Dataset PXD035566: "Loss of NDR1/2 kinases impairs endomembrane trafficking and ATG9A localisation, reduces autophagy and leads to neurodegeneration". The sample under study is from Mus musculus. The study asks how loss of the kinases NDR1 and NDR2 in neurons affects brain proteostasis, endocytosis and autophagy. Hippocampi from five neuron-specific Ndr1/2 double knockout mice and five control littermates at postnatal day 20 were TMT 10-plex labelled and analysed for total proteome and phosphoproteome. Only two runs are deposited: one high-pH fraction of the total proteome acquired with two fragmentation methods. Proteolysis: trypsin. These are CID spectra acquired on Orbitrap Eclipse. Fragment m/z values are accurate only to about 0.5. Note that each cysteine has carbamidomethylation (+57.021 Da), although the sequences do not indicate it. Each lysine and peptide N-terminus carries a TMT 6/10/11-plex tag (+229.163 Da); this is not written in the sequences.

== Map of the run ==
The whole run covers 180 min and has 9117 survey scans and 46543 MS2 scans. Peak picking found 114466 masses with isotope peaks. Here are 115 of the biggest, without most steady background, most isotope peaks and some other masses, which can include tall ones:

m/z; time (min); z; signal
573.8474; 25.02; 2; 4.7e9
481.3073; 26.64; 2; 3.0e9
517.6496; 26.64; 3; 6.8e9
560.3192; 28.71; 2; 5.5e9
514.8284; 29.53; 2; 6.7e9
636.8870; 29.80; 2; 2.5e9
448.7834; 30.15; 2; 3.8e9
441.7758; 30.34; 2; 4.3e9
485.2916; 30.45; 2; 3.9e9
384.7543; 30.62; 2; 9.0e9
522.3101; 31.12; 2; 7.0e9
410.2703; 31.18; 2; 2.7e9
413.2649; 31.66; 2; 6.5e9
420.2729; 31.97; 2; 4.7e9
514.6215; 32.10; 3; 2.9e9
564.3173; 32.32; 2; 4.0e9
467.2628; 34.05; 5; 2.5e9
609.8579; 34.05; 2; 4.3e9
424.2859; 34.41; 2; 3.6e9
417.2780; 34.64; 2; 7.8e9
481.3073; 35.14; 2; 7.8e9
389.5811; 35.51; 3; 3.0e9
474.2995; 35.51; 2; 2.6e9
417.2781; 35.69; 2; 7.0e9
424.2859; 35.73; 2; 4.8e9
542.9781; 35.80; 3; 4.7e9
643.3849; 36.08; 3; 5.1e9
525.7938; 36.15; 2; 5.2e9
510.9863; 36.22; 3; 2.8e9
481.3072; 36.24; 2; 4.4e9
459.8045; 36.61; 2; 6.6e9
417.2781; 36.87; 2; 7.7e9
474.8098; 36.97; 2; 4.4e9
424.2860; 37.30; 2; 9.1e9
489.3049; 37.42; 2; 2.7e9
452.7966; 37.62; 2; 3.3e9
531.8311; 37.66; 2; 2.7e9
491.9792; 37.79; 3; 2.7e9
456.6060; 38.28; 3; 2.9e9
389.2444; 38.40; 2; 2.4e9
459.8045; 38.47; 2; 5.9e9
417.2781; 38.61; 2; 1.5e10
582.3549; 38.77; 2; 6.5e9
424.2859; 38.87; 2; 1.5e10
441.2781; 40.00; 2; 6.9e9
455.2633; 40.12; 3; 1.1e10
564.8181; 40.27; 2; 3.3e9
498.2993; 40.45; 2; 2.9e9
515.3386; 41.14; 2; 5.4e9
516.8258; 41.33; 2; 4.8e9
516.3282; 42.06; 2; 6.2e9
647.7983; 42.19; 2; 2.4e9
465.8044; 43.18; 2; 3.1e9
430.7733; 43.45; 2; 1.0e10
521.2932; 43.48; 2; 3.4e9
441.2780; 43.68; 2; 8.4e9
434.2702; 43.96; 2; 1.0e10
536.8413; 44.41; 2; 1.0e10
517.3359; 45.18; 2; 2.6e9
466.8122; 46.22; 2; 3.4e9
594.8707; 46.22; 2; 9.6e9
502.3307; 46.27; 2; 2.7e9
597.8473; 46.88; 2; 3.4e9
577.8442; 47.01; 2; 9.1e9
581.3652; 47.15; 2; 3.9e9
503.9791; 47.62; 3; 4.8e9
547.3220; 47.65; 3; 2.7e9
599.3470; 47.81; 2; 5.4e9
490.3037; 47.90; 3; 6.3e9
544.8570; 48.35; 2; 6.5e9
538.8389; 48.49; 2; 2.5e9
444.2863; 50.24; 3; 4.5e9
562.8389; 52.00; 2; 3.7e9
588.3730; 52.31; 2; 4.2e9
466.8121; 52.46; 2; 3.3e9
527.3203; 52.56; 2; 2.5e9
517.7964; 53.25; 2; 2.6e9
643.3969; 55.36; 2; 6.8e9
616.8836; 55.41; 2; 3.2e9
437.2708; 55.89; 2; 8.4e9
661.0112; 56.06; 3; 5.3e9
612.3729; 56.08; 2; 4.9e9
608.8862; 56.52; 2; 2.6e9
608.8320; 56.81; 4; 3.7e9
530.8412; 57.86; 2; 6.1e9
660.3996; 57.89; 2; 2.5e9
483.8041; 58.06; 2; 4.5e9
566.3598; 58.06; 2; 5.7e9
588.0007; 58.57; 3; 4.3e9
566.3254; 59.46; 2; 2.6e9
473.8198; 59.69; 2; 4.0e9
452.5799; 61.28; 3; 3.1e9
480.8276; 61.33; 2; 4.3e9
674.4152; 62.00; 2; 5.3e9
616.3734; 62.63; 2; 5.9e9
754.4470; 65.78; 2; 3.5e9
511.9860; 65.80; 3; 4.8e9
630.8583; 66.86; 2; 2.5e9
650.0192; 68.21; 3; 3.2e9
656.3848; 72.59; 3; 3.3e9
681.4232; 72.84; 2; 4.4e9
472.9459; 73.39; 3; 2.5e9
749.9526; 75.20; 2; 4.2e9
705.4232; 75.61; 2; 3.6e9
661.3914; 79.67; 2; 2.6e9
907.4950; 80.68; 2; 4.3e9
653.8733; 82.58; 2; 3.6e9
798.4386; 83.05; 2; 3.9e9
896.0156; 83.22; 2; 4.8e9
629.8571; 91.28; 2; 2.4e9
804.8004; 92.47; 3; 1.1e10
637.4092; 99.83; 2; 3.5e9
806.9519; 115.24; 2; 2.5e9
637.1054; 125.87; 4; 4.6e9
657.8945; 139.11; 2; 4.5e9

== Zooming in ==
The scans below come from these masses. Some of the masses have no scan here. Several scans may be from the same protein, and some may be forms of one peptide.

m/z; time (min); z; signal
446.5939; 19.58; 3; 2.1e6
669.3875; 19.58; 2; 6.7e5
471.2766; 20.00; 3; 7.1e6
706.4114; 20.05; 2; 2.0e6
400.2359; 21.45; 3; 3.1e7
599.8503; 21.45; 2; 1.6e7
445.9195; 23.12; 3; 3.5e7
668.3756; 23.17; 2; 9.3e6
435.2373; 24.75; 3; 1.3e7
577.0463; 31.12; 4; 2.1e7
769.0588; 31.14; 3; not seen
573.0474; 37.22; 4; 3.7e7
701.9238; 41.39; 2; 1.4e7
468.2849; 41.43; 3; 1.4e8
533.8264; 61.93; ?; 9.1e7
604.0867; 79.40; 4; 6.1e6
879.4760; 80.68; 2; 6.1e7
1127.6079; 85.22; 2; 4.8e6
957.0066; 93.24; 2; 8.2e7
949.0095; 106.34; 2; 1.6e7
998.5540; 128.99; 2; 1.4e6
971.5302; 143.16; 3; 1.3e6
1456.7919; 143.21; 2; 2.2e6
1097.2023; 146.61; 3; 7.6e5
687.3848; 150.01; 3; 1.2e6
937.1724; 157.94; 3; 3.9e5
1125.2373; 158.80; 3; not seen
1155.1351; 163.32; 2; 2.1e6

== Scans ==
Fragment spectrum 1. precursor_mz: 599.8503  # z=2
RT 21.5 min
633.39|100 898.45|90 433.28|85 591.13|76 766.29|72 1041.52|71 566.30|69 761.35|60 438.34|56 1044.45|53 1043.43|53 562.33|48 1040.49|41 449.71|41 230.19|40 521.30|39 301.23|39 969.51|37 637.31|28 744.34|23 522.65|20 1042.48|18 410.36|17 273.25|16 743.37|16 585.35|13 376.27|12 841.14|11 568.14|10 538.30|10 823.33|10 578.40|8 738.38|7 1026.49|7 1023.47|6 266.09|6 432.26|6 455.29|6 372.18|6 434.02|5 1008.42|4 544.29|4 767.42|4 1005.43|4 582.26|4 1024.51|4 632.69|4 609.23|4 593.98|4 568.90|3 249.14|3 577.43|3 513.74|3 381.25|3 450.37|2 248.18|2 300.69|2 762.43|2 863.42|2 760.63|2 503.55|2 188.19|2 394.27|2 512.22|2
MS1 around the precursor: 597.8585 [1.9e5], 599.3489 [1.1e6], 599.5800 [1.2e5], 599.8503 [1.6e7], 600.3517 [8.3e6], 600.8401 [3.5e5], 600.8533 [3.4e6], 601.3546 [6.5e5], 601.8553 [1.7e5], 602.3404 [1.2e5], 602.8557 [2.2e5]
Peak labels: y1 +K at 376.27, y2 +G at 433.28, y3 +E at 562.33, y4 +A at 633.39, y5 +Q at 761.35, y5^2 at 381.25, y6 +H at 898.45, y6^2 at 449.71, b1 +A at 301.23, b2 +H at 438.34, b3 +Q at 566.30, b4 +A at 637.31, b5 +E at 766.29, b6 +G at 823.33, y3-18 at 544.29, y5-18 at 743.37, y5-17 at 744.34, a1 at 273.25, a2 at 410.36, a3 at 538.30, a5 at 738.38, precursor-18^2 at 591.13, y5 isotope at 762.43, b5 isotope at 767.42
Suggested sequence: AHQAEGK
Reliability: 99%

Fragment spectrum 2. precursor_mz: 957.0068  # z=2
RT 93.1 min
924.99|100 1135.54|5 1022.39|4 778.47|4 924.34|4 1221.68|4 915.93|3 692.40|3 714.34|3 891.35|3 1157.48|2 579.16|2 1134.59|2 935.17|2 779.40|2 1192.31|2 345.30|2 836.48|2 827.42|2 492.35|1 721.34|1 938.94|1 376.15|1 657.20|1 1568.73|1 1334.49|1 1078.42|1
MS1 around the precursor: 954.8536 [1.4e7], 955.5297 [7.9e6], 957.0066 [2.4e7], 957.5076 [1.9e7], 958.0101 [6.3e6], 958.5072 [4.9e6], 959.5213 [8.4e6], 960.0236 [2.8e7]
Peak labels: y1 +K at 376.15, y4 +PTM[+15.9949] at 721.34, y5 +G at 778.47, y6 +L at 891.35, y9 +GGE at 1134.59, y10 +S at 1221.68, b3 +DFS at 579.16, b4 +I at 692.40, b6 +SG at 836.48, b8 +GE at 1022.39, b9 +L at 1135.54
Suggested sequence: DFSISGGELGPTM[+15.9949]K
Reliability: 99%

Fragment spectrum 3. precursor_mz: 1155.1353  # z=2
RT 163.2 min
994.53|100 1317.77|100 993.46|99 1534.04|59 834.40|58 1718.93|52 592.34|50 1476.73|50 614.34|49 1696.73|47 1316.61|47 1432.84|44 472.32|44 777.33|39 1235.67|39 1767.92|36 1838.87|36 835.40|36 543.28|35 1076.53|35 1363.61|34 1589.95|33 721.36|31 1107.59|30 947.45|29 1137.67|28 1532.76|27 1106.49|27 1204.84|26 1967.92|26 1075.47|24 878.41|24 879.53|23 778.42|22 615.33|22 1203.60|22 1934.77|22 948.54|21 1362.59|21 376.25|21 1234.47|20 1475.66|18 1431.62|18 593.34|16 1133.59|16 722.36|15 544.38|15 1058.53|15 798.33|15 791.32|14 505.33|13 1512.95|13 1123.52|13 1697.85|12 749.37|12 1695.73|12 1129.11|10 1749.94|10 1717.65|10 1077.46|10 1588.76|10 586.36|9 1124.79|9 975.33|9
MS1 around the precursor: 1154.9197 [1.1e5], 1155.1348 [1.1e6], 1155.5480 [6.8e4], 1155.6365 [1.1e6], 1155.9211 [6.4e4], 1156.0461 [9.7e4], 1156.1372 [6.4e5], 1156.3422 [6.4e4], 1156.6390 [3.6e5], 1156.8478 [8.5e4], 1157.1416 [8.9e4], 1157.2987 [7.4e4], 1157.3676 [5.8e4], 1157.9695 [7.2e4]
Peak labels: y1 +K at 376.25, y2 +E at 505.33, y3 +S at 592.34, y4 +E at 721.36, y5 +L at 834.40, y6 +I at 947.45, y7 +Q at 1075.47, y8 +Q at 1203.60, y9 +L at 1316.61, y10 +D at 1431.62, y11 +T at 1532.76, y12 +Y at 1695.73, b2 +LE at 472.32, b3 +A at 543.28, b4 +A at 614.34, b5 +Y at 777.33, b6 +T at 878.41, b7 +D at 993.46, b8 +L at 1106.49, b9 +Q at 1234.47, b10 +Q at 1362.59, b11 +I at 1475.66, b12 +L at 1588.76, y7-17 at 1058.53, y13-17 at 1749.94, a4 at 586.36, a5 at 749.37, b3 isotope at 544.38, y3 isotope at 593.34, b4 isotope at 615.33, y4 isotope at 722.36, b5 isotope at 778.42, y5 isotope at 835.40, y6 isotope at 948.54
Suggested sequence: LEAAYTDLQQILESEK
Reliability: 99%

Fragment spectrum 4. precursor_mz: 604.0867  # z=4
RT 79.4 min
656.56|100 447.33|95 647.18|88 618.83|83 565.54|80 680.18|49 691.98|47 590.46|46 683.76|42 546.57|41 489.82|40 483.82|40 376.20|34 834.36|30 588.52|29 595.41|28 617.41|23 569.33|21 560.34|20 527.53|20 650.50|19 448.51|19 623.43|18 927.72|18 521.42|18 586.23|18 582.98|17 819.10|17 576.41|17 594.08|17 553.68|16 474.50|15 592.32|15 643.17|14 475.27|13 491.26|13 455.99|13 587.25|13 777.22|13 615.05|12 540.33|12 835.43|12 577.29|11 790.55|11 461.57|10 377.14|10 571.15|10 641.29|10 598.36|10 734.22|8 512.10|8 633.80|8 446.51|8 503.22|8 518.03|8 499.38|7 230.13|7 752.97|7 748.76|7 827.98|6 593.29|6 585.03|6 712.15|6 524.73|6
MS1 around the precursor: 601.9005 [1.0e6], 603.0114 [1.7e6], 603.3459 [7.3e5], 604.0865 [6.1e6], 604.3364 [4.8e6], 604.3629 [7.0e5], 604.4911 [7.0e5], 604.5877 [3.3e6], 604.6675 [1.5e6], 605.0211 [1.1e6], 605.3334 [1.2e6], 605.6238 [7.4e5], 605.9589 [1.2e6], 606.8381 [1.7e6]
Peak labels: y1 +K at 376.20, y2 +A at 447.33, y3 +I at 560.34, y4 +G at 617.41, y6 +GC at 834.36, y8^2 +TL at 524.73, y10^2 +VH at 643.17, b8^2 at 565.54, b9^2 +V at 615.05, b10^2 +H at 683.76, b11^3 +T at 489.82, b12^2 +L at 790.55, b13^2 +G at 819.10, b13^3 at 546.57, b16^3 +CGI at 656.56, b17^3 +A at 680.18, b15^2 or y15^2 at 927.72, y1 isotope at 377.14, y2 isotope at 448.51, y6 isotope at 835.43
Suggested sequence: DLTLREGDVHTLGCGIAK
Reliability: 99%

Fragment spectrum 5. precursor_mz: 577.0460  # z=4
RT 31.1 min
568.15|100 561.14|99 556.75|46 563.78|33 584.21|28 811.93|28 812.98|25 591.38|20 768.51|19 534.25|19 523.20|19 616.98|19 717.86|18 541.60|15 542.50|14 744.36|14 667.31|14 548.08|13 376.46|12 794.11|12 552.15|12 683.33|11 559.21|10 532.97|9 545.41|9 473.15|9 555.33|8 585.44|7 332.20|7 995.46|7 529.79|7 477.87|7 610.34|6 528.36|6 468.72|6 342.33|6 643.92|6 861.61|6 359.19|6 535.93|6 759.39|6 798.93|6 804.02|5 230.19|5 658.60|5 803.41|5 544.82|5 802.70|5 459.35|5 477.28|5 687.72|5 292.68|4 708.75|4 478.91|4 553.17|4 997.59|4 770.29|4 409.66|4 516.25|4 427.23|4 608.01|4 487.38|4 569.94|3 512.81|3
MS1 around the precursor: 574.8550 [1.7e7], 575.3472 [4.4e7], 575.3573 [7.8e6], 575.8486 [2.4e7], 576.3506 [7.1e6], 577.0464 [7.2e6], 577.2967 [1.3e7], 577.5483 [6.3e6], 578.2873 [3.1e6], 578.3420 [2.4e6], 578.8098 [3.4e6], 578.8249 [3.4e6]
Peak labels: y2 +TK at 477.28, y3 +G at 534.25, y8^2 at 616.98, y9^2 +T at 667.31, y10^2 +T at 717.86, y11^2 +T at 768.51, y12^2 +S at 811.93, y12^3 at 541.60, y13^2 +V at 861.61, b3 +EPQ at 584.21, b4 +V at 683.33, b5 +S at 770.29, b11^2 at 744.36, b13^3 +HM[+15.9949] at 591.38, y2-18 at 459.35, y3-18 at 516.25
Suggested sequence: EPQVSTTTHYNHM[+15.9949]GTK
Reliability: 99%

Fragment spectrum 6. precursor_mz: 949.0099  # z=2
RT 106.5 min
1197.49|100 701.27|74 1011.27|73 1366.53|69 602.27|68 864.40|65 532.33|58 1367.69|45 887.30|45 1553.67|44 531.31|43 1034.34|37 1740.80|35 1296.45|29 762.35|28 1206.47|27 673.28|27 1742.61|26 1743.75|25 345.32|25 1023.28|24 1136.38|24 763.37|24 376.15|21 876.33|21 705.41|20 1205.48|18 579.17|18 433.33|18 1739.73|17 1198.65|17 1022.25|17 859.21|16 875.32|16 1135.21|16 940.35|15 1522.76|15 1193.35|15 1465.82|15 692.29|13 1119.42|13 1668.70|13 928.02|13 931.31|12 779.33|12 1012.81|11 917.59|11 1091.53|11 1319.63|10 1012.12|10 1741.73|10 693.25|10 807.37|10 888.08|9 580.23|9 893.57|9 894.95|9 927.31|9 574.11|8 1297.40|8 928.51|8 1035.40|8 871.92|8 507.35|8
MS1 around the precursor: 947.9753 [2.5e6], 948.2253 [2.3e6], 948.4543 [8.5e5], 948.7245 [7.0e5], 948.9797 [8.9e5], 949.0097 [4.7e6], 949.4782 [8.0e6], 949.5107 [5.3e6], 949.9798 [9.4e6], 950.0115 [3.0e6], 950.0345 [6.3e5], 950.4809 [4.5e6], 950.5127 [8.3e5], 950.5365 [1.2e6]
Against scan 2, the neutral mass is about 15.99 Da lighter. Shared peaks include that scan's b3, b4, b8 and y1. Moved by the same mass: scan 2's y4 to 705.41, y5 to 762.35, y10 to 1205.48.
Peak labels: y1 +K at 376.15, y2 +M at 507.35, y4 +PT at 705.41, y5 +G at 762.35, y8^2 +GEL at 531.31, y10 +SG at 1205.48, b1 +D at 345.32, b3 +FS at 579.17, b4 +I at 692.29, b5 +S at 779.33, b7 +GG at 893.57, b8 +E at 1022.25, y6 or b7-18 at 875.32, b3 isotope at 580.23
Suggested sequence: DFSISGGELGPTMK
Reliability: 90%

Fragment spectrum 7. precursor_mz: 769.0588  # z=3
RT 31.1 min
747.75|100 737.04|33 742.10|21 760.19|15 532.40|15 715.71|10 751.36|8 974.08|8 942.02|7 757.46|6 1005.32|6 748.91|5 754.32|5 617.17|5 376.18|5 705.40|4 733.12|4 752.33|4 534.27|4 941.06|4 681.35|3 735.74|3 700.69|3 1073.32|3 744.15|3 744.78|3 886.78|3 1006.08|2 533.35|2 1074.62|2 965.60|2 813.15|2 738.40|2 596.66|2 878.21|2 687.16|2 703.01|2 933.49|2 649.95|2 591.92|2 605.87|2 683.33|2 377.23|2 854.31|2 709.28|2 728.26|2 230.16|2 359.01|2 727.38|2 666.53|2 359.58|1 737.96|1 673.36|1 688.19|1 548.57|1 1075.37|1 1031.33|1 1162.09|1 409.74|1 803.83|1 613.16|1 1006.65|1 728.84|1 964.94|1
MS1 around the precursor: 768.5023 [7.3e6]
Peak labels: y1 +K at 376.18, y3 +GT at 534.27, y4 +M[+15.9949] at 681.35, y15^2 at 974.08, b8 at 1073.32, b12^2 at 813.15, y11-17^2 at 760.19
Suggested sequence: EPQVSTTTHYNHM[+15.9949]GTK
Reliability: 99%

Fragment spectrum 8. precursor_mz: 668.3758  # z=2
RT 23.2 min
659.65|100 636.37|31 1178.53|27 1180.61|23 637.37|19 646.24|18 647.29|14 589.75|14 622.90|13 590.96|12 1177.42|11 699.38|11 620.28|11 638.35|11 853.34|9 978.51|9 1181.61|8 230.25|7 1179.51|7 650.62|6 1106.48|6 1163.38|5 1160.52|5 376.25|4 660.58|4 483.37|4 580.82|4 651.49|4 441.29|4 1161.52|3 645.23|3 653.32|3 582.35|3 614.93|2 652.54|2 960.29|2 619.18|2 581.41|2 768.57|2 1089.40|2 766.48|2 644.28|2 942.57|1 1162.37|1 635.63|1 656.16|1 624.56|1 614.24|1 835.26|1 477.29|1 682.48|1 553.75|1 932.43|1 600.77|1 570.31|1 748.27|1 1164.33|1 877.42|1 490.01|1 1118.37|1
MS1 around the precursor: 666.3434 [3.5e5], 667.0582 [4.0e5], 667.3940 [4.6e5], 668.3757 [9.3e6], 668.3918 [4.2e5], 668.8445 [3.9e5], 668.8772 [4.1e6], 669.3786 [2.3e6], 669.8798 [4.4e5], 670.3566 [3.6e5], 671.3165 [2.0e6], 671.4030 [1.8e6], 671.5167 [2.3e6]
Peak labels: y1 +K at 376.25, y5 at 853.34, b2 +PR at 483.37, b4 +SE at 699.38, b6 +CT at 960.29, y3-18 at 619.18, y3-17 at 620.28, precursor-18^2 at 659.65
Suggested sequence: PRSECTK
Reliability: 98%

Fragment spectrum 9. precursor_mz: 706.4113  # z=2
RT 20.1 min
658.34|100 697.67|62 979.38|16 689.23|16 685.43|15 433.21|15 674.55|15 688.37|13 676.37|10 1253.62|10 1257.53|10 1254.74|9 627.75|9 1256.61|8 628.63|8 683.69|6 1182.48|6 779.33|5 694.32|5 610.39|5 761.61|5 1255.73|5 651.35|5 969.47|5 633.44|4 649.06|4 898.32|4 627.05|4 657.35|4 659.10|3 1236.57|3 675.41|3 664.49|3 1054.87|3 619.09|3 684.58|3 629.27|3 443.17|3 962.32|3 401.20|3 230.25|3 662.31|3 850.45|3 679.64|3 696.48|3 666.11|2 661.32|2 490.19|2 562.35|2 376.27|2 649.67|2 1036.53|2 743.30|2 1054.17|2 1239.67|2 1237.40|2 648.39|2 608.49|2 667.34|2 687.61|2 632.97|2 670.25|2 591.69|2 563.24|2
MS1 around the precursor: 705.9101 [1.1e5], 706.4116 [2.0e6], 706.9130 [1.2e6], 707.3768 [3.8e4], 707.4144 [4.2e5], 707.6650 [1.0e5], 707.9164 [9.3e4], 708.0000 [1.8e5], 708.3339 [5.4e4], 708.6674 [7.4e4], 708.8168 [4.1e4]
Relative to scan 1, this peptide measures about 213.12 Da heavier. Shared peaks include that scan's y1, y2, y3 and y6. Shifted by that mass: scan 1's b2 to 651.35 (b4 here), b3 to 779.33 (b5 here), b4 to 850.45 (b6 here), b5 to 979.38 (b7 here), b6 to 1036.53 (b8 here).
Peak labels: y1 +K at 376.27, y2 +G at 433.21, y3 +E at 562.35, y6 +HQA at 898.32, y7 +A at 969.47, b2 +GR at 443.17, b4 +AH at 651.35, b5 +Q at 779.33, b6 +A at 850.45, b7 +E at 979.38, b8 +G at 1036.53, y5-18 at 743.30, b7-17 at 962.32, precursor-18^2 at 697.67
Suggested sequence: GRAHQAEGK
Reliability: 99%

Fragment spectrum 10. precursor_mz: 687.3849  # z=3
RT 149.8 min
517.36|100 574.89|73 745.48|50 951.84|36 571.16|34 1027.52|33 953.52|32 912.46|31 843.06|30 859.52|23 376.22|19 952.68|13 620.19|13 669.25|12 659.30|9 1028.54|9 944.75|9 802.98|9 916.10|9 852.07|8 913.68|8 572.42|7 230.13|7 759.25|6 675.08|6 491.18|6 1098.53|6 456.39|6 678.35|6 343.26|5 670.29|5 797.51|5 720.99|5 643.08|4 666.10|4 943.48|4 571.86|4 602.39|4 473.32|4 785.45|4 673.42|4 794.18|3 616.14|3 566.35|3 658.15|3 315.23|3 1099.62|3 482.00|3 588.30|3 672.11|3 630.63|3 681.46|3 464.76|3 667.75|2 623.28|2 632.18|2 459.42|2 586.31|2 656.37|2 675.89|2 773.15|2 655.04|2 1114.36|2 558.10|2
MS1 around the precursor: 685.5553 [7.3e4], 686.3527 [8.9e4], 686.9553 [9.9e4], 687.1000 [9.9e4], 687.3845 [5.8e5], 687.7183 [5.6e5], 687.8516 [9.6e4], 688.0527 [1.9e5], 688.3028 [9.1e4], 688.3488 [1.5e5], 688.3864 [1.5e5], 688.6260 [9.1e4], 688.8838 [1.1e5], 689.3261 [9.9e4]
Peak labels: y1 +K at 376.22, y2 +D at 491.18, y3 +E at 620.19, y6^2 +AWR at 517.36, y7^2 +D at 574.89, y8^2 +D at 632.18, y10^2 +LI at 745.48, y11^2 +D at 802.98, y12^2 +L at 859.52, b1 +I at 343.26, b2 +L at 456.39, b3 +D at 571.16, b5 +LI at 797.51, b6 +D at 912.46, b7 +D at 1027.52, b8 +A at 1098.53, b10^2 +WR at 720.99, b11^2 +E at 785.45, b12^2 +D at 843.06, a1 at 315.23, a4 at 656.37, b7 isotope at 1028.54, b8 isotope at 1099.62
Suggested sequence: ILDLIDDAWREDK
Reliability: 99%

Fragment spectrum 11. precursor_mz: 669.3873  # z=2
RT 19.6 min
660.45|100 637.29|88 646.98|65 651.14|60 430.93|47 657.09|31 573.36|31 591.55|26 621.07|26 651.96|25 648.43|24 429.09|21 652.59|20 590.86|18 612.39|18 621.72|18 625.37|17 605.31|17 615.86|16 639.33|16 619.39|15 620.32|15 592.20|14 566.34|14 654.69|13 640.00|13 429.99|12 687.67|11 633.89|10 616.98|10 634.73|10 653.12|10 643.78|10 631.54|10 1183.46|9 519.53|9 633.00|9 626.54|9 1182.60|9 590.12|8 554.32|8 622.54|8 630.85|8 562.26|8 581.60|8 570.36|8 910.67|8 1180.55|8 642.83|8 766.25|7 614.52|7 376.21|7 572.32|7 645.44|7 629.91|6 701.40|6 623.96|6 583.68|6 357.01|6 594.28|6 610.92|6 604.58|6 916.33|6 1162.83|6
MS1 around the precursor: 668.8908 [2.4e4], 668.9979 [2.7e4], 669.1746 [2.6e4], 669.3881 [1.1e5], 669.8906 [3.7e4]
Peak labels: y1 +K at 376.21, y3 +HT at 614.52, y4 +S at 701.40, y7^2 +HQA at 519.53, b3 +AHQ at 566.34, b4 +A at 637.29, b4-18 at 619.39, precursor-18^2 at 660.45
Suggested sequence: AHQASHTK
Reliability: 70%

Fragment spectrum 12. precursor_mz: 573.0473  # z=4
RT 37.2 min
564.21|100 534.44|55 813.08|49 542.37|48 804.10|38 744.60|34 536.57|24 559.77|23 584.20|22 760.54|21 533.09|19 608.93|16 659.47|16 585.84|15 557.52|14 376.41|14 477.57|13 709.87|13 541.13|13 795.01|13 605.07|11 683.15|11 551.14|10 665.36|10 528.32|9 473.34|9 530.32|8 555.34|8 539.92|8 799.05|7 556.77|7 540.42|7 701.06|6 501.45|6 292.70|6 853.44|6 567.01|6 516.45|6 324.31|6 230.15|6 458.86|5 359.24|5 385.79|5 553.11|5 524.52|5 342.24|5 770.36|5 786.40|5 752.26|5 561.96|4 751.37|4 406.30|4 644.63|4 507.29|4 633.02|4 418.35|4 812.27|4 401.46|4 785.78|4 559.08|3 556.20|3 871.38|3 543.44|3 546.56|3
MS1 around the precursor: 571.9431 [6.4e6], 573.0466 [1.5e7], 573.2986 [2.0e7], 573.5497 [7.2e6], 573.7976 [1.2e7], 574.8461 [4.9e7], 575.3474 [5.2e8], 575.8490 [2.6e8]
Relative to scan 7, this peptide measures about 15.99 Da lighter. Recurring here: scan 7's b12^2, y1 and y3. Shifted by that mass: that scan's y4 to 665.36.
Peak labels: y1 +K at 376.41, y2 +T at 477.57, y3 +G at 534.44, y4 +M at 665.36, y8^2 at 608.93, y9^2 +T at 659.47, y10^2 +T at 709.87, y11^2 +T at 760.54, y12^2 +S at 804.10, b3 +EPQ at 584.20, b5 +VS at 770.36, b6 +T at 871.38, b11^2 at 744.60, b12^2 +H at 813.08, b12^3 at 542.37, y3-18 at 516.45, y12-18^2 at 795.01, b8-18^2 at 528.32, y12^3 or b12-18^3 at 536.57
Suggested sequence: EPQVSTTTHYNHMGTK
Reliability: 99%

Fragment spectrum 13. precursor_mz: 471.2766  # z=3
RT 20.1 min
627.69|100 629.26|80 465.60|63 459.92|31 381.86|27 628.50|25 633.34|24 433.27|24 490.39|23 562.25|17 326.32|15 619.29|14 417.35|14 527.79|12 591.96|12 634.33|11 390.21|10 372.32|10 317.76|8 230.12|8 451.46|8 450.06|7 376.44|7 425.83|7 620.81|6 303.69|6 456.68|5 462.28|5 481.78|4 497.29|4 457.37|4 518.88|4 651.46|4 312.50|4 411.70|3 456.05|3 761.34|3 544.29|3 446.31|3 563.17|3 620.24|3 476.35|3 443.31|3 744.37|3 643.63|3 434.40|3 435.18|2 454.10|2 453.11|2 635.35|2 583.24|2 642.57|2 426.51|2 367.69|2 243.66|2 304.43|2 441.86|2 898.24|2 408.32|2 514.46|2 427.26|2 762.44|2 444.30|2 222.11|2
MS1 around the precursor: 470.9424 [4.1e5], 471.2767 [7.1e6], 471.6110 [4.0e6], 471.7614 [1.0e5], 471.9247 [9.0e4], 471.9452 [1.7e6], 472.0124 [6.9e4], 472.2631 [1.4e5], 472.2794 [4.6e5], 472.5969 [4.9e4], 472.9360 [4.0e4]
Same neutral mass as scan 9, in a different charge state and at about the same time. Recurring here: that scan's b2, b4, y2 and y3.
Peak labels: y2 +GK at 433.27, y3 +E at 562.25, y4 +A at 633.34, b2 +GR at 443.31, b4 +AH at 651.46, b4^2 at 326.32, b5^2 +Q at 390.21, b6^2 +A at 425.83, b7^2 +E at 490.39, b8^2 +G at 518.88, y3-18 at 544.29, y5-18^2 at 372.32, b3-17 at 497.29, precursor-18^3 at 465.60, y2 isotope at 434.40, y3 isotope at 563.17, y4 isotope at 634.33
Suggested sequence: GRAHQAEGK
Reliability: 99%

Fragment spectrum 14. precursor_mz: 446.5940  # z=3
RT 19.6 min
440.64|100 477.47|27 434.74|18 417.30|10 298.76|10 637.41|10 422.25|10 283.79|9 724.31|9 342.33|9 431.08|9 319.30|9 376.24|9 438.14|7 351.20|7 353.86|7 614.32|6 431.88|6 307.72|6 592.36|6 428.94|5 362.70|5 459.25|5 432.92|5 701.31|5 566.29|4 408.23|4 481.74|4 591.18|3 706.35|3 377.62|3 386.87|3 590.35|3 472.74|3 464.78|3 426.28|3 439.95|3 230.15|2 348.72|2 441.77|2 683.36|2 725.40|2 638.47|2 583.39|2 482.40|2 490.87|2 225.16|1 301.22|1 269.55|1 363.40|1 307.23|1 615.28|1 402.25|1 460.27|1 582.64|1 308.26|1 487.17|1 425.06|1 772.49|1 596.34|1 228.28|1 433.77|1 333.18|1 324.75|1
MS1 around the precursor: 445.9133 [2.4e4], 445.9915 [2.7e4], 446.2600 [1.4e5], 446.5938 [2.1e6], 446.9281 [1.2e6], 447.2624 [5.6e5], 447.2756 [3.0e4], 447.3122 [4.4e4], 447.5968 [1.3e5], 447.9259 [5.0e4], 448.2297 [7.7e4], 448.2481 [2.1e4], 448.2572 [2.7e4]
Peak labels: y1 +K at 376.24, y2 +T at 477.47, y3 +H at 614.32, y4 +S at 701.31, y4^2 at 351.20, y5^2 +A at 386.87, b2 +AH at 438.14, b3 +Q at 566.29, b3^2 at 283.79, b4 +A at 637.41, b4^2 at 319.30, b5 +S at 724.31, b5^2 at 362.70, b6^2 +H at 431.08, b7^2 +T at 481.74, y2-18 at 459.25, y4-18^2 at 342.33, b5-18 at 706.35, b6-18^2 at 422.25, precursor-18^3 at 440.64, y2-18 isotope at 460.27, y3 isotope at 615.28, b4 isotope at 638.47, b5 isotope at 725.40
Suggested sequence: AHQASHTK
Reliability: 99%

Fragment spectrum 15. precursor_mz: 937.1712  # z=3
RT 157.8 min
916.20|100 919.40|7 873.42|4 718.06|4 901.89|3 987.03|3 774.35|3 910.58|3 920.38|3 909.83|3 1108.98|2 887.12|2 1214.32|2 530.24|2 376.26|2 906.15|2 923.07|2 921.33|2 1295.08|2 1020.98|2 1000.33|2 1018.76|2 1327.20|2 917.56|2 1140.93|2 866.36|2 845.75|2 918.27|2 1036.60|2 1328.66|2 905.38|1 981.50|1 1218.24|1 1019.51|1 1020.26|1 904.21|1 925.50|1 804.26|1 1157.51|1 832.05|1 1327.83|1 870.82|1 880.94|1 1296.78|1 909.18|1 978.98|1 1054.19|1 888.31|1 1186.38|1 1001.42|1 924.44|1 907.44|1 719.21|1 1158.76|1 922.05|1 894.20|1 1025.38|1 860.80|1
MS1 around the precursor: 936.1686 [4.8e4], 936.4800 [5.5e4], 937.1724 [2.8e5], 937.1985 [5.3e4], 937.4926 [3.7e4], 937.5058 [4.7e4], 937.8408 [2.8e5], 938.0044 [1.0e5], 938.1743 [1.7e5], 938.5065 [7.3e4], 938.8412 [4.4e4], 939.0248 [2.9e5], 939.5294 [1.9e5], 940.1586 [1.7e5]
Peak labels: y1 +K at 376.26, b4 at 530.24, b6 +ED at 774.35
Suggested sequence: GAGDEDLIM[+15.9949]LDIYAIEELRAK
Reliability: 90%

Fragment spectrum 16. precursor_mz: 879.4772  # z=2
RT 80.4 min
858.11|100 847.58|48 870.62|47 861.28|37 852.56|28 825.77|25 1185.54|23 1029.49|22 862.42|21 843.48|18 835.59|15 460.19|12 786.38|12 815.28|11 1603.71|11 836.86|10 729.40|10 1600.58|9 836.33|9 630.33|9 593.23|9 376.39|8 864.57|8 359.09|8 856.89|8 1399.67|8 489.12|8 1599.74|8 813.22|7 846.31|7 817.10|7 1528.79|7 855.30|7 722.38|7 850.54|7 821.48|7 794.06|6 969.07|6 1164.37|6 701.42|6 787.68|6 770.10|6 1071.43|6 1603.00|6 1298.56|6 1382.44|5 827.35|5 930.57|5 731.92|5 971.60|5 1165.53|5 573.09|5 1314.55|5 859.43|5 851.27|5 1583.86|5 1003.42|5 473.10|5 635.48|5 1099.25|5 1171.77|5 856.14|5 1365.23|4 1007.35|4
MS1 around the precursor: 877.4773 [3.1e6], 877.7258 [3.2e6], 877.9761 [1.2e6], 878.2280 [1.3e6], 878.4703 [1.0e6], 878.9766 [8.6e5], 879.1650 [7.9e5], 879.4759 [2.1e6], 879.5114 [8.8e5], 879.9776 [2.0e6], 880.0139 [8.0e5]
Peak labels: y1 +K at 376.39, y4 +SVC at 722.38, y7 +GSY at 1029.49, y9 +GV at 1185.54, y9^2 at 593.23, y10 +I at 1298.56, y11 +T at 1399.67, b1 +E at 359.09, b2 +T at 460.19, b4 +IG at 630.33, b5 +V at 729.40, b6 +G at 786.38, a5 at 701.42, precursor-18^2 at 870.62
Suggested sequence: ETIGVGSYSVCK
Reliability: 99%

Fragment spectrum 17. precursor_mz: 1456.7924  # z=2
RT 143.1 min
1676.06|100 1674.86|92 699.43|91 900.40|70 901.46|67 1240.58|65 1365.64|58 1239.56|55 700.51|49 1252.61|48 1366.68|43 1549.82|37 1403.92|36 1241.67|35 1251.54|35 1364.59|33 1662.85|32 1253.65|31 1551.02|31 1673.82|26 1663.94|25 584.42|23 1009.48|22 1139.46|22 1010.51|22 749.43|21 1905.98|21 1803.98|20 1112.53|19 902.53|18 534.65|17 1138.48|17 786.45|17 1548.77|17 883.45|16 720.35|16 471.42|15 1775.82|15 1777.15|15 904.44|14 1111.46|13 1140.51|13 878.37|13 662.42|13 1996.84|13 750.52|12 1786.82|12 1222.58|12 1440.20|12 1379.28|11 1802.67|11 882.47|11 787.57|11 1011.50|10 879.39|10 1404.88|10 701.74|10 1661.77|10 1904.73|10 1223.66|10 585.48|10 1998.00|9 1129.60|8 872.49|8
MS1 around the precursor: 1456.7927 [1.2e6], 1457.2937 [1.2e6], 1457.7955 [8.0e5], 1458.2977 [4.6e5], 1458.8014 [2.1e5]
Peak labels: y5 at 662.42, y6 +S at 749.43, y7 +E at 878.37, y8 +M at 1009.48, y9 +E at 1138.48, y10 +L at 1251.54, y11 +I at 1364.59, y14 +PLV at 1673.82, b2 +QL at 471.42, b3 +I at 584.42, b4 +D at 699.43, b5 +S at 786.45, b6 +N at 900.40, b8 +PN at 1111.46, b9 +Q at 1239.56, b12 +PLV at 1548.77, b13 +I at 1661.77, b6-18 at 882.47, b6-17 at 883.45, b9-17 at 1222.58, a6 at 872.49, b3 isotope at 585.48, b4 isotope at 700.51, y6 isotope at 750.52, b5 isotope at 787.57, b9-17 isotope at 1223.66
Suggested sequence: QLIDSNPNQPLVILEMESGASAK
Reliability: 99%

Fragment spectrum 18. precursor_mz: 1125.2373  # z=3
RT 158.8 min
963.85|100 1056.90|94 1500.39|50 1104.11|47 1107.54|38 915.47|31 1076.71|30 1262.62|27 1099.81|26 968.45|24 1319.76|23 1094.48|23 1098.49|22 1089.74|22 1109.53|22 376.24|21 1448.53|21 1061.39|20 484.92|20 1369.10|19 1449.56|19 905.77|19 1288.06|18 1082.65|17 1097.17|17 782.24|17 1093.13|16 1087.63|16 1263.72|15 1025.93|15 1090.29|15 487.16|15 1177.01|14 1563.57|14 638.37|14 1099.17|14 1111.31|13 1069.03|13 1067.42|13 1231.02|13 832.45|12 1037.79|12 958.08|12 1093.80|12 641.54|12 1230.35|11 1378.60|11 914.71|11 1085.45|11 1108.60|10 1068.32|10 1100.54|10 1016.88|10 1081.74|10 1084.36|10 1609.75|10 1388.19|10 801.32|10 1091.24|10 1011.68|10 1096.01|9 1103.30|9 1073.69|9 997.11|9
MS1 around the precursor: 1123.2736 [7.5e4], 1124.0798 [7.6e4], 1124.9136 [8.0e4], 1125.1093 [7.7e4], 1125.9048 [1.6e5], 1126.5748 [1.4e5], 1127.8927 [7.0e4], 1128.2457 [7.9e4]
Peak labels: y1 +K at 376.24, y3 +FD at 638.37, y4 +Y at 801.32, y5 +N at 915.47, y8 +SFL at 1262.62, y10 +AD at 1448.53, y11 +D at 1563.57, y15^2 at 1011.68, b3 +GAE at 487.16, b7 at 968.45, b7^2 at 484.92, b10^2 +PSE at 641.54, b14^2 at 832.45, b16^2 +FD at 963.85, b18^2 +AD at 1056.90, b19^2 +S at 1100.54, b21^2 +FL at 1230.35, b23^2 +NY at 1369.10, b13^2 or y11^2 at 782.24, y8 isotope at 1263.72, y10 isotope at 1449.56
Suggested sequence: GAELPRDPSEAPITFDADSFLNYFDK
Reliability: 99%

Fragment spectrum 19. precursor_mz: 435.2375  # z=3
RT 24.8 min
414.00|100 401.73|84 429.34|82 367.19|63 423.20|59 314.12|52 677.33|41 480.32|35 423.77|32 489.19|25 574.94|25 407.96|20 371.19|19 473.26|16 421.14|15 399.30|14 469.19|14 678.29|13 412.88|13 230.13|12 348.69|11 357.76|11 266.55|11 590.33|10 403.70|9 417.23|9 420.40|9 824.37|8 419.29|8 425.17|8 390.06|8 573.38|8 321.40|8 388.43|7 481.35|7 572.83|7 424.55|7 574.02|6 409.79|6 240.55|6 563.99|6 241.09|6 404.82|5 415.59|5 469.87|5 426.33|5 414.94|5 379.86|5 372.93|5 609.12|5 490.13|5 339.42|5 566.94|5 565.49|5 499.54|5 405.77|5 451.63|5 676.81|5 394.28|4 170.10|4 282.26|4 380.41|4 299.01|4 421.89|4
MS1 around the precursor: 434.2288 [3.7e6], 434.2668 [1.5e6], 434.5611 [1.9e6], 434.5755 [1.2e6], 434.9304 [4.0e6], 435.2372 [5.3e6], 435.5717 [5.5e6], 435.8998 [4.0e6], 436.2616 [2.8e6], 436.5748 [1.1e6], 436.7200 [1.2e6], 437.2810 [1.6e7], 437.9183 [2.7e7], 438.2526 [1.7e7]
Peak labels: y4 at 489.19, y5 +T at 590.33, y6 +S at 677.33, y7 +M[+15.9949] at 824.37, y7^2 at 412.88, y8^2 +I at 469.19, b1 +H at 367.19, b2 +I at 480.32, b3^2 +M[+15.9949] at 314.12, b4^2 +S at 357.76, y3-17 at 371.19, y7-18^2 at 403.70, b4-18^2 at 348.69, b5-18^2 at 399.30, precursor-18^3 at 429.34, b2 isotope at 481.35, y4 isotope at 490.13, y6 isotope at 678.29
Suggested sequence: HIM[+15.9949]STTNVR
Reliability: 99%

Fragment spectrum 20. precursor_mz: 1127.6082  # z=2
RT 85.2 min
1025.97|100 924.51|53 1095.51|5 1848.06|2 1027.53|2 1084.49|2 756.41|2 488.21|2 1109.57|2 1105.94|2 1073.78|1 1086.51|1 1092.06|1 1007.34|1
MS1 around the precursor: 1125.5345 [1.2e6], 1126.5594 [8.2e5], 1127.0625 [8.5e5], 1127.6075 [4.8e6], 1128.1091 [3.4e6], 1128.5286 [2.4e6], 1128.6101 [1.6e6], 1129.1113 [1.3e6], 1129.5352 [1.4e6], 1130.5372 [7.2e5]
Peak labels: none made
Suggested sequence: no reliable match

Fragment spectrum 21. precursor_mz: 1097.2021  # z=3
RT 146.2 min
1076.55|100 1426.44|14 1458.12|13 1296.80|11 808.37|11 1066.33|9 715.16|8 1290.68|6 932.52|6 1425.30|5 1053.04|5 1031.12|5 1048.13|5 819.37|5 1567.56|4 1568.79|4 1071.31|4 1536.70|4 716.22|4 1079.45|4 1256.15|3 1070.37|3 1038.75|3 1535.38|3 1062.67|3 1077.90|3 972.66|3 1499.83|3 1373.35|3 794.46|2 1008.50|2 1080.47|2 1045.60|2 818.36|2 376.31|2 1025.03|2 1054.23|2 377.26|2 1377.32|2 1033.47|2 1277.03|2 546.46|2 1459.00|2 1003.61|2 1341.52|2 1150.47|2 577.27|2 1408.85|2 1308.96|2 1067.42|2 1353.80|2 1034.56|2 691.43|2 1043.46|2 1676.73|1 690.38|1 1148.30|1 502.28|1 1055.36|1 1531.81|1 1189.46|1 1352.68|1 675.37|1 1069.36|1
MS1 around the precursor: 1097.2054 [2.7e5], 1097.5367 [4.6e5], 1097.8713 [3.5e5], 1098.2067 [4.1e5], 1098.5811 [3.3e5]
Peak labels: y1 +K at 376.31, y7 at 1038.75, y10^2 +RFS at 715.16, y12^2 +AD at 808.37, b22^2 at 1458.12, a7 at 1062.67
Suggested sequence: FPLEM[+15.9949]QVYCFDADRFSSFEEAVK
Reliability: 90%

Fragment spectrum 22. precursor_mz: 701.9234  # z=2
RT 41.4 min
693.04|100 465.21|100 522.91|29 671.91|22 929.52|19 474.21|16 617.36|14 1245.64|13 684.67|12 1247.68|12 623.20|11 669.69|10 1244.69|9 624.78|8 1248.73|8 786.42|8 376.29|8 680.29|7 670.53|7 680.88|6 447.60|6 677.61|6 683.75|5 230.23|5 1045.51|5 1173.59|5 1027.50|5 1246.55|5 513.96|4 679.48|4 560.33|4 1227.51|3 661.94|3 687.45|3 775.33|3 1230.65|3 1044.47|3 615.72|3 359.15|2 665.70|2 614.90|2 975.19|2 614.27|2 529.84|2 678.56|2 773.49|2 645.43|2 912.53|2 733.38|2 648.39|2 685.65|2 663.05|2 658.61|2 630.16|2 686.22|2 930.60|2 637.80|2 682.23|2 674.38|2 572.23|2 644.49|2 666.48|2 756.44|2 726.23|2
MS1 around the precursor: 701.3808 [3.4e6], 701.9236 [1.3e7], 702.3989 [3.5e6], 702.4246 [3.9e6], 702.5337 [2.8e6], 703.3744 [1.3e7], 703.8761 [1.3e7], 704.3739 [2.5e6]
Peak labels: y1 +K at 376.29, y3 +LA at 560.33, y4 +G at 617.36, y5 +R at 773.49, y7 +GV at 929.52, y7^2 at 465.21, y8^2 +D at 522.91, b1 +E at 359.15, b2 +D at 474.21, b5 +GVR at 786.42, y7-17 at 912.53, precursor-18^2 at 693.04, y7 isotope at 930.60
Suggested sequence: EDGVRGLAK
Reliability: 99%

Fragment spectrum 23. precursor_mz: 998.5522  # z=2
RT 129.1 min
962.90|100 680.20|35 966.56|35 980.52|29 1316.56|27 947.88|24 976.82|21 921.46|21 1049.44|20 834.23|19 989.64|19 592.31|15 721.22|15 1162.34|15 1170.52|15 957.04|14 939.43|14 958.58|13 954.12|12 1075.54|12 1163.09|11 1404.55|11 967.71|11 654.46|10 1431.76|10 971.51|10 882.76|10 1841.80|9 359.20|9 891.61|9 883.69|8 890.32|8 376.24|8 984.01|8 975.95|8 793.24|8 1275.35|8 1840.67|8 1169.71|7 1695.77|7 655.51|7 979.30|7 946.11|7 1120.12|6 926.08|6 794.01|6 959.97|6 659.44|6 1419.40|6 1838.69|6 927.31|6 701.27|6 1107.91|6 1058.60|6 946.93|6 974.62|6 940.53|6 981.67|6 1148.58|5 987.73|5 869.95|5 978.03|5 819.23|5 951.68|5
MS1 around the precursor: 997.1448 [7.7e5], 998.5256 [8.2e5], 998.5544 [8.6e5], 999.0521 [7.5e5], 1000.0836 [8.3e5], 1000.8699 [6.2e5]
Relative to scan 3, this peptide measures about 313.17 Da lighter. Recurring here: scan 3's y1, y3, y4, y5, y7, y9, y10 and y12. Moved by the same mass: that scan's b7 to 680.20 (b4 here), b8 to 793.24 (b5 here), b9 to 921.46 (b6 here), b10 to 1049.44 (b7 here), b11 to 1162.34 (b8 here).
Peak labels: y1 +K at 376.24, y3 +SE at 592.31, y4 +E at 721.22, y5 +L at 834.23, y7 +QI at 1075.54, y9 +LQ at 1316.56, y10 +D at 1431.76, y12 +YT at 1695.77, b4 at 680.20, b5 +L at 793.24, b6 +Q at 921.46, b7 +Q at 1049.44, b8 +I at 1162.34, b10 +LE at 1404.55, y1-17 at 359.20, y7-17 at 1058.60, precursor-18^2 at 989.64
Suggested sequence: AYTDLQQILESEK
Reliability: 99%

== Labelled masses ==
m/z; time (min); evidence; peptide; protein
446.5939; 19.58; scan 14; AHQASHTK; Gtf3c1
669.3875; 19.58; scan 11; AHQASHTK (uncertain); Gtf3c1, if the peptide is right
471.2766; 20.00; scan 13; GRAHQAEGK; Prdx5
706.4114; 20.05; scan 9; GRAHQAEGK; Prdx5
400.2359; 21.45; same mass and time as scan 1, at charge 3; AHQAEGK; Prdx5
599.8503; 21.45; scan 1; AHQAEGK; Prdx5
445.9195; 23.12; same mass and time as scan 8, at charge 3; PRSECTK; Slc25a3
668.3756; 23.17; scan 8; PRSECTK; Slc25a3
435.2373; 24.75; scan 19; HIM[+15.9949]STTNVR; Slc17a7
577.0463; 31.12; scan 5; EPQVSTTTHYNHM[+15.9949]GTK; Ptprz1
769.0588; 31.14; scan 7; EPQVSTTTHYNHM[+15.9949]GTK; Ptprz1
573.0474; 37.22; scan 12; EPQVSTTTHYNHMGTK; Ptprz1
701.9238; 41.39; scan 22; EDGVRGLAK; Slc25a3
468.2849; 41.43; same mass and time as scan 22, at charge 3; EDGVRGLAK; Slc25a3
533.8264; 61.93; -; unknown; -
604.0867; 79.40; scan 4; DLTLREGDVHTLGCGIAK; Itgav
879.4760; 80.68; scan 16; ETIGVGSYSVCK; Rps6ka1
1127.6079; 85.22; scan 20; unknown; -
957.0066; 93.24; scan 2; DFSISGGELGPTM[+15.9949]K; Acsbg1
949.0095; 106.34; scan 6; DFSISGGELGPTMK; Acsbg1
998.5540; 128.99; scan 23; AYTDLQQILESEK; Tbca
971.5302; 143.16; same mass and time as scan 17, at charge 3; QLIDSNPNQPLVILEMESGASAK; Aars1
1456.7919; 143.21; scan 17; QLIDSNPNQPLVILEMESGASAK; Aars1
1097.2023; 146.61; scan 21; FPLEM[+15.9949]QVYCFDADRFSSFEEAVK; Ptprz1
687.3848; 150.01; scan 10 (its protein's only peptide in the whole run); ILDLIDDAWREDK; Anapc13 (rests on one peptide)
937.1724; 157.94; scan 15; GAGDEDLIM[+15.9949]LDIYAIEELRAK; Aars1
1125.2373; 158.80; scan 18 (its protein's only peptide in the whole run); GAELPRDPSEAPITFDADSFLNYFDK; Ecd (rests on one peptide)
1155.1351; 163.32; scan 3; LEAAYTDLQQILESEK; Tbca

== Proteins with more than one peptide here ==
- Scans 1, 9 and 13: 2 peptides of Peroxiredoxin-5, mitochondrial (Prdx5, P99029). These scans cover residues 134-142 of its 210 residues.
- Scans 3 and 23: 2 peptides of Tubulin-specific chaperone A (Tbca, P48428). These scans cover residues 71-86 of its 108 residues.
- Scans 5, 7, 12 and 21: 2 peptides of Receptor-type tyrosine-protein phosphatase zeta (Ptprz1, B9EKR1). These scans cover residues 149-171 and 458-473 of its 2312 residues.
- Scans 8 and 22: 2 peptides of Solute carrier family 25 member 3 (Slc25a3, Q8VEM8). These scans cover residues 108-116 and 248-254 of its 357 residues.
- Scans 15 and 17: 2 peptides of Alanine--tRNA ligase, cytoplasmic (Aars1, Q8BGQ7). These scans cover residues 456-476 and 847-869 of its 968 residues.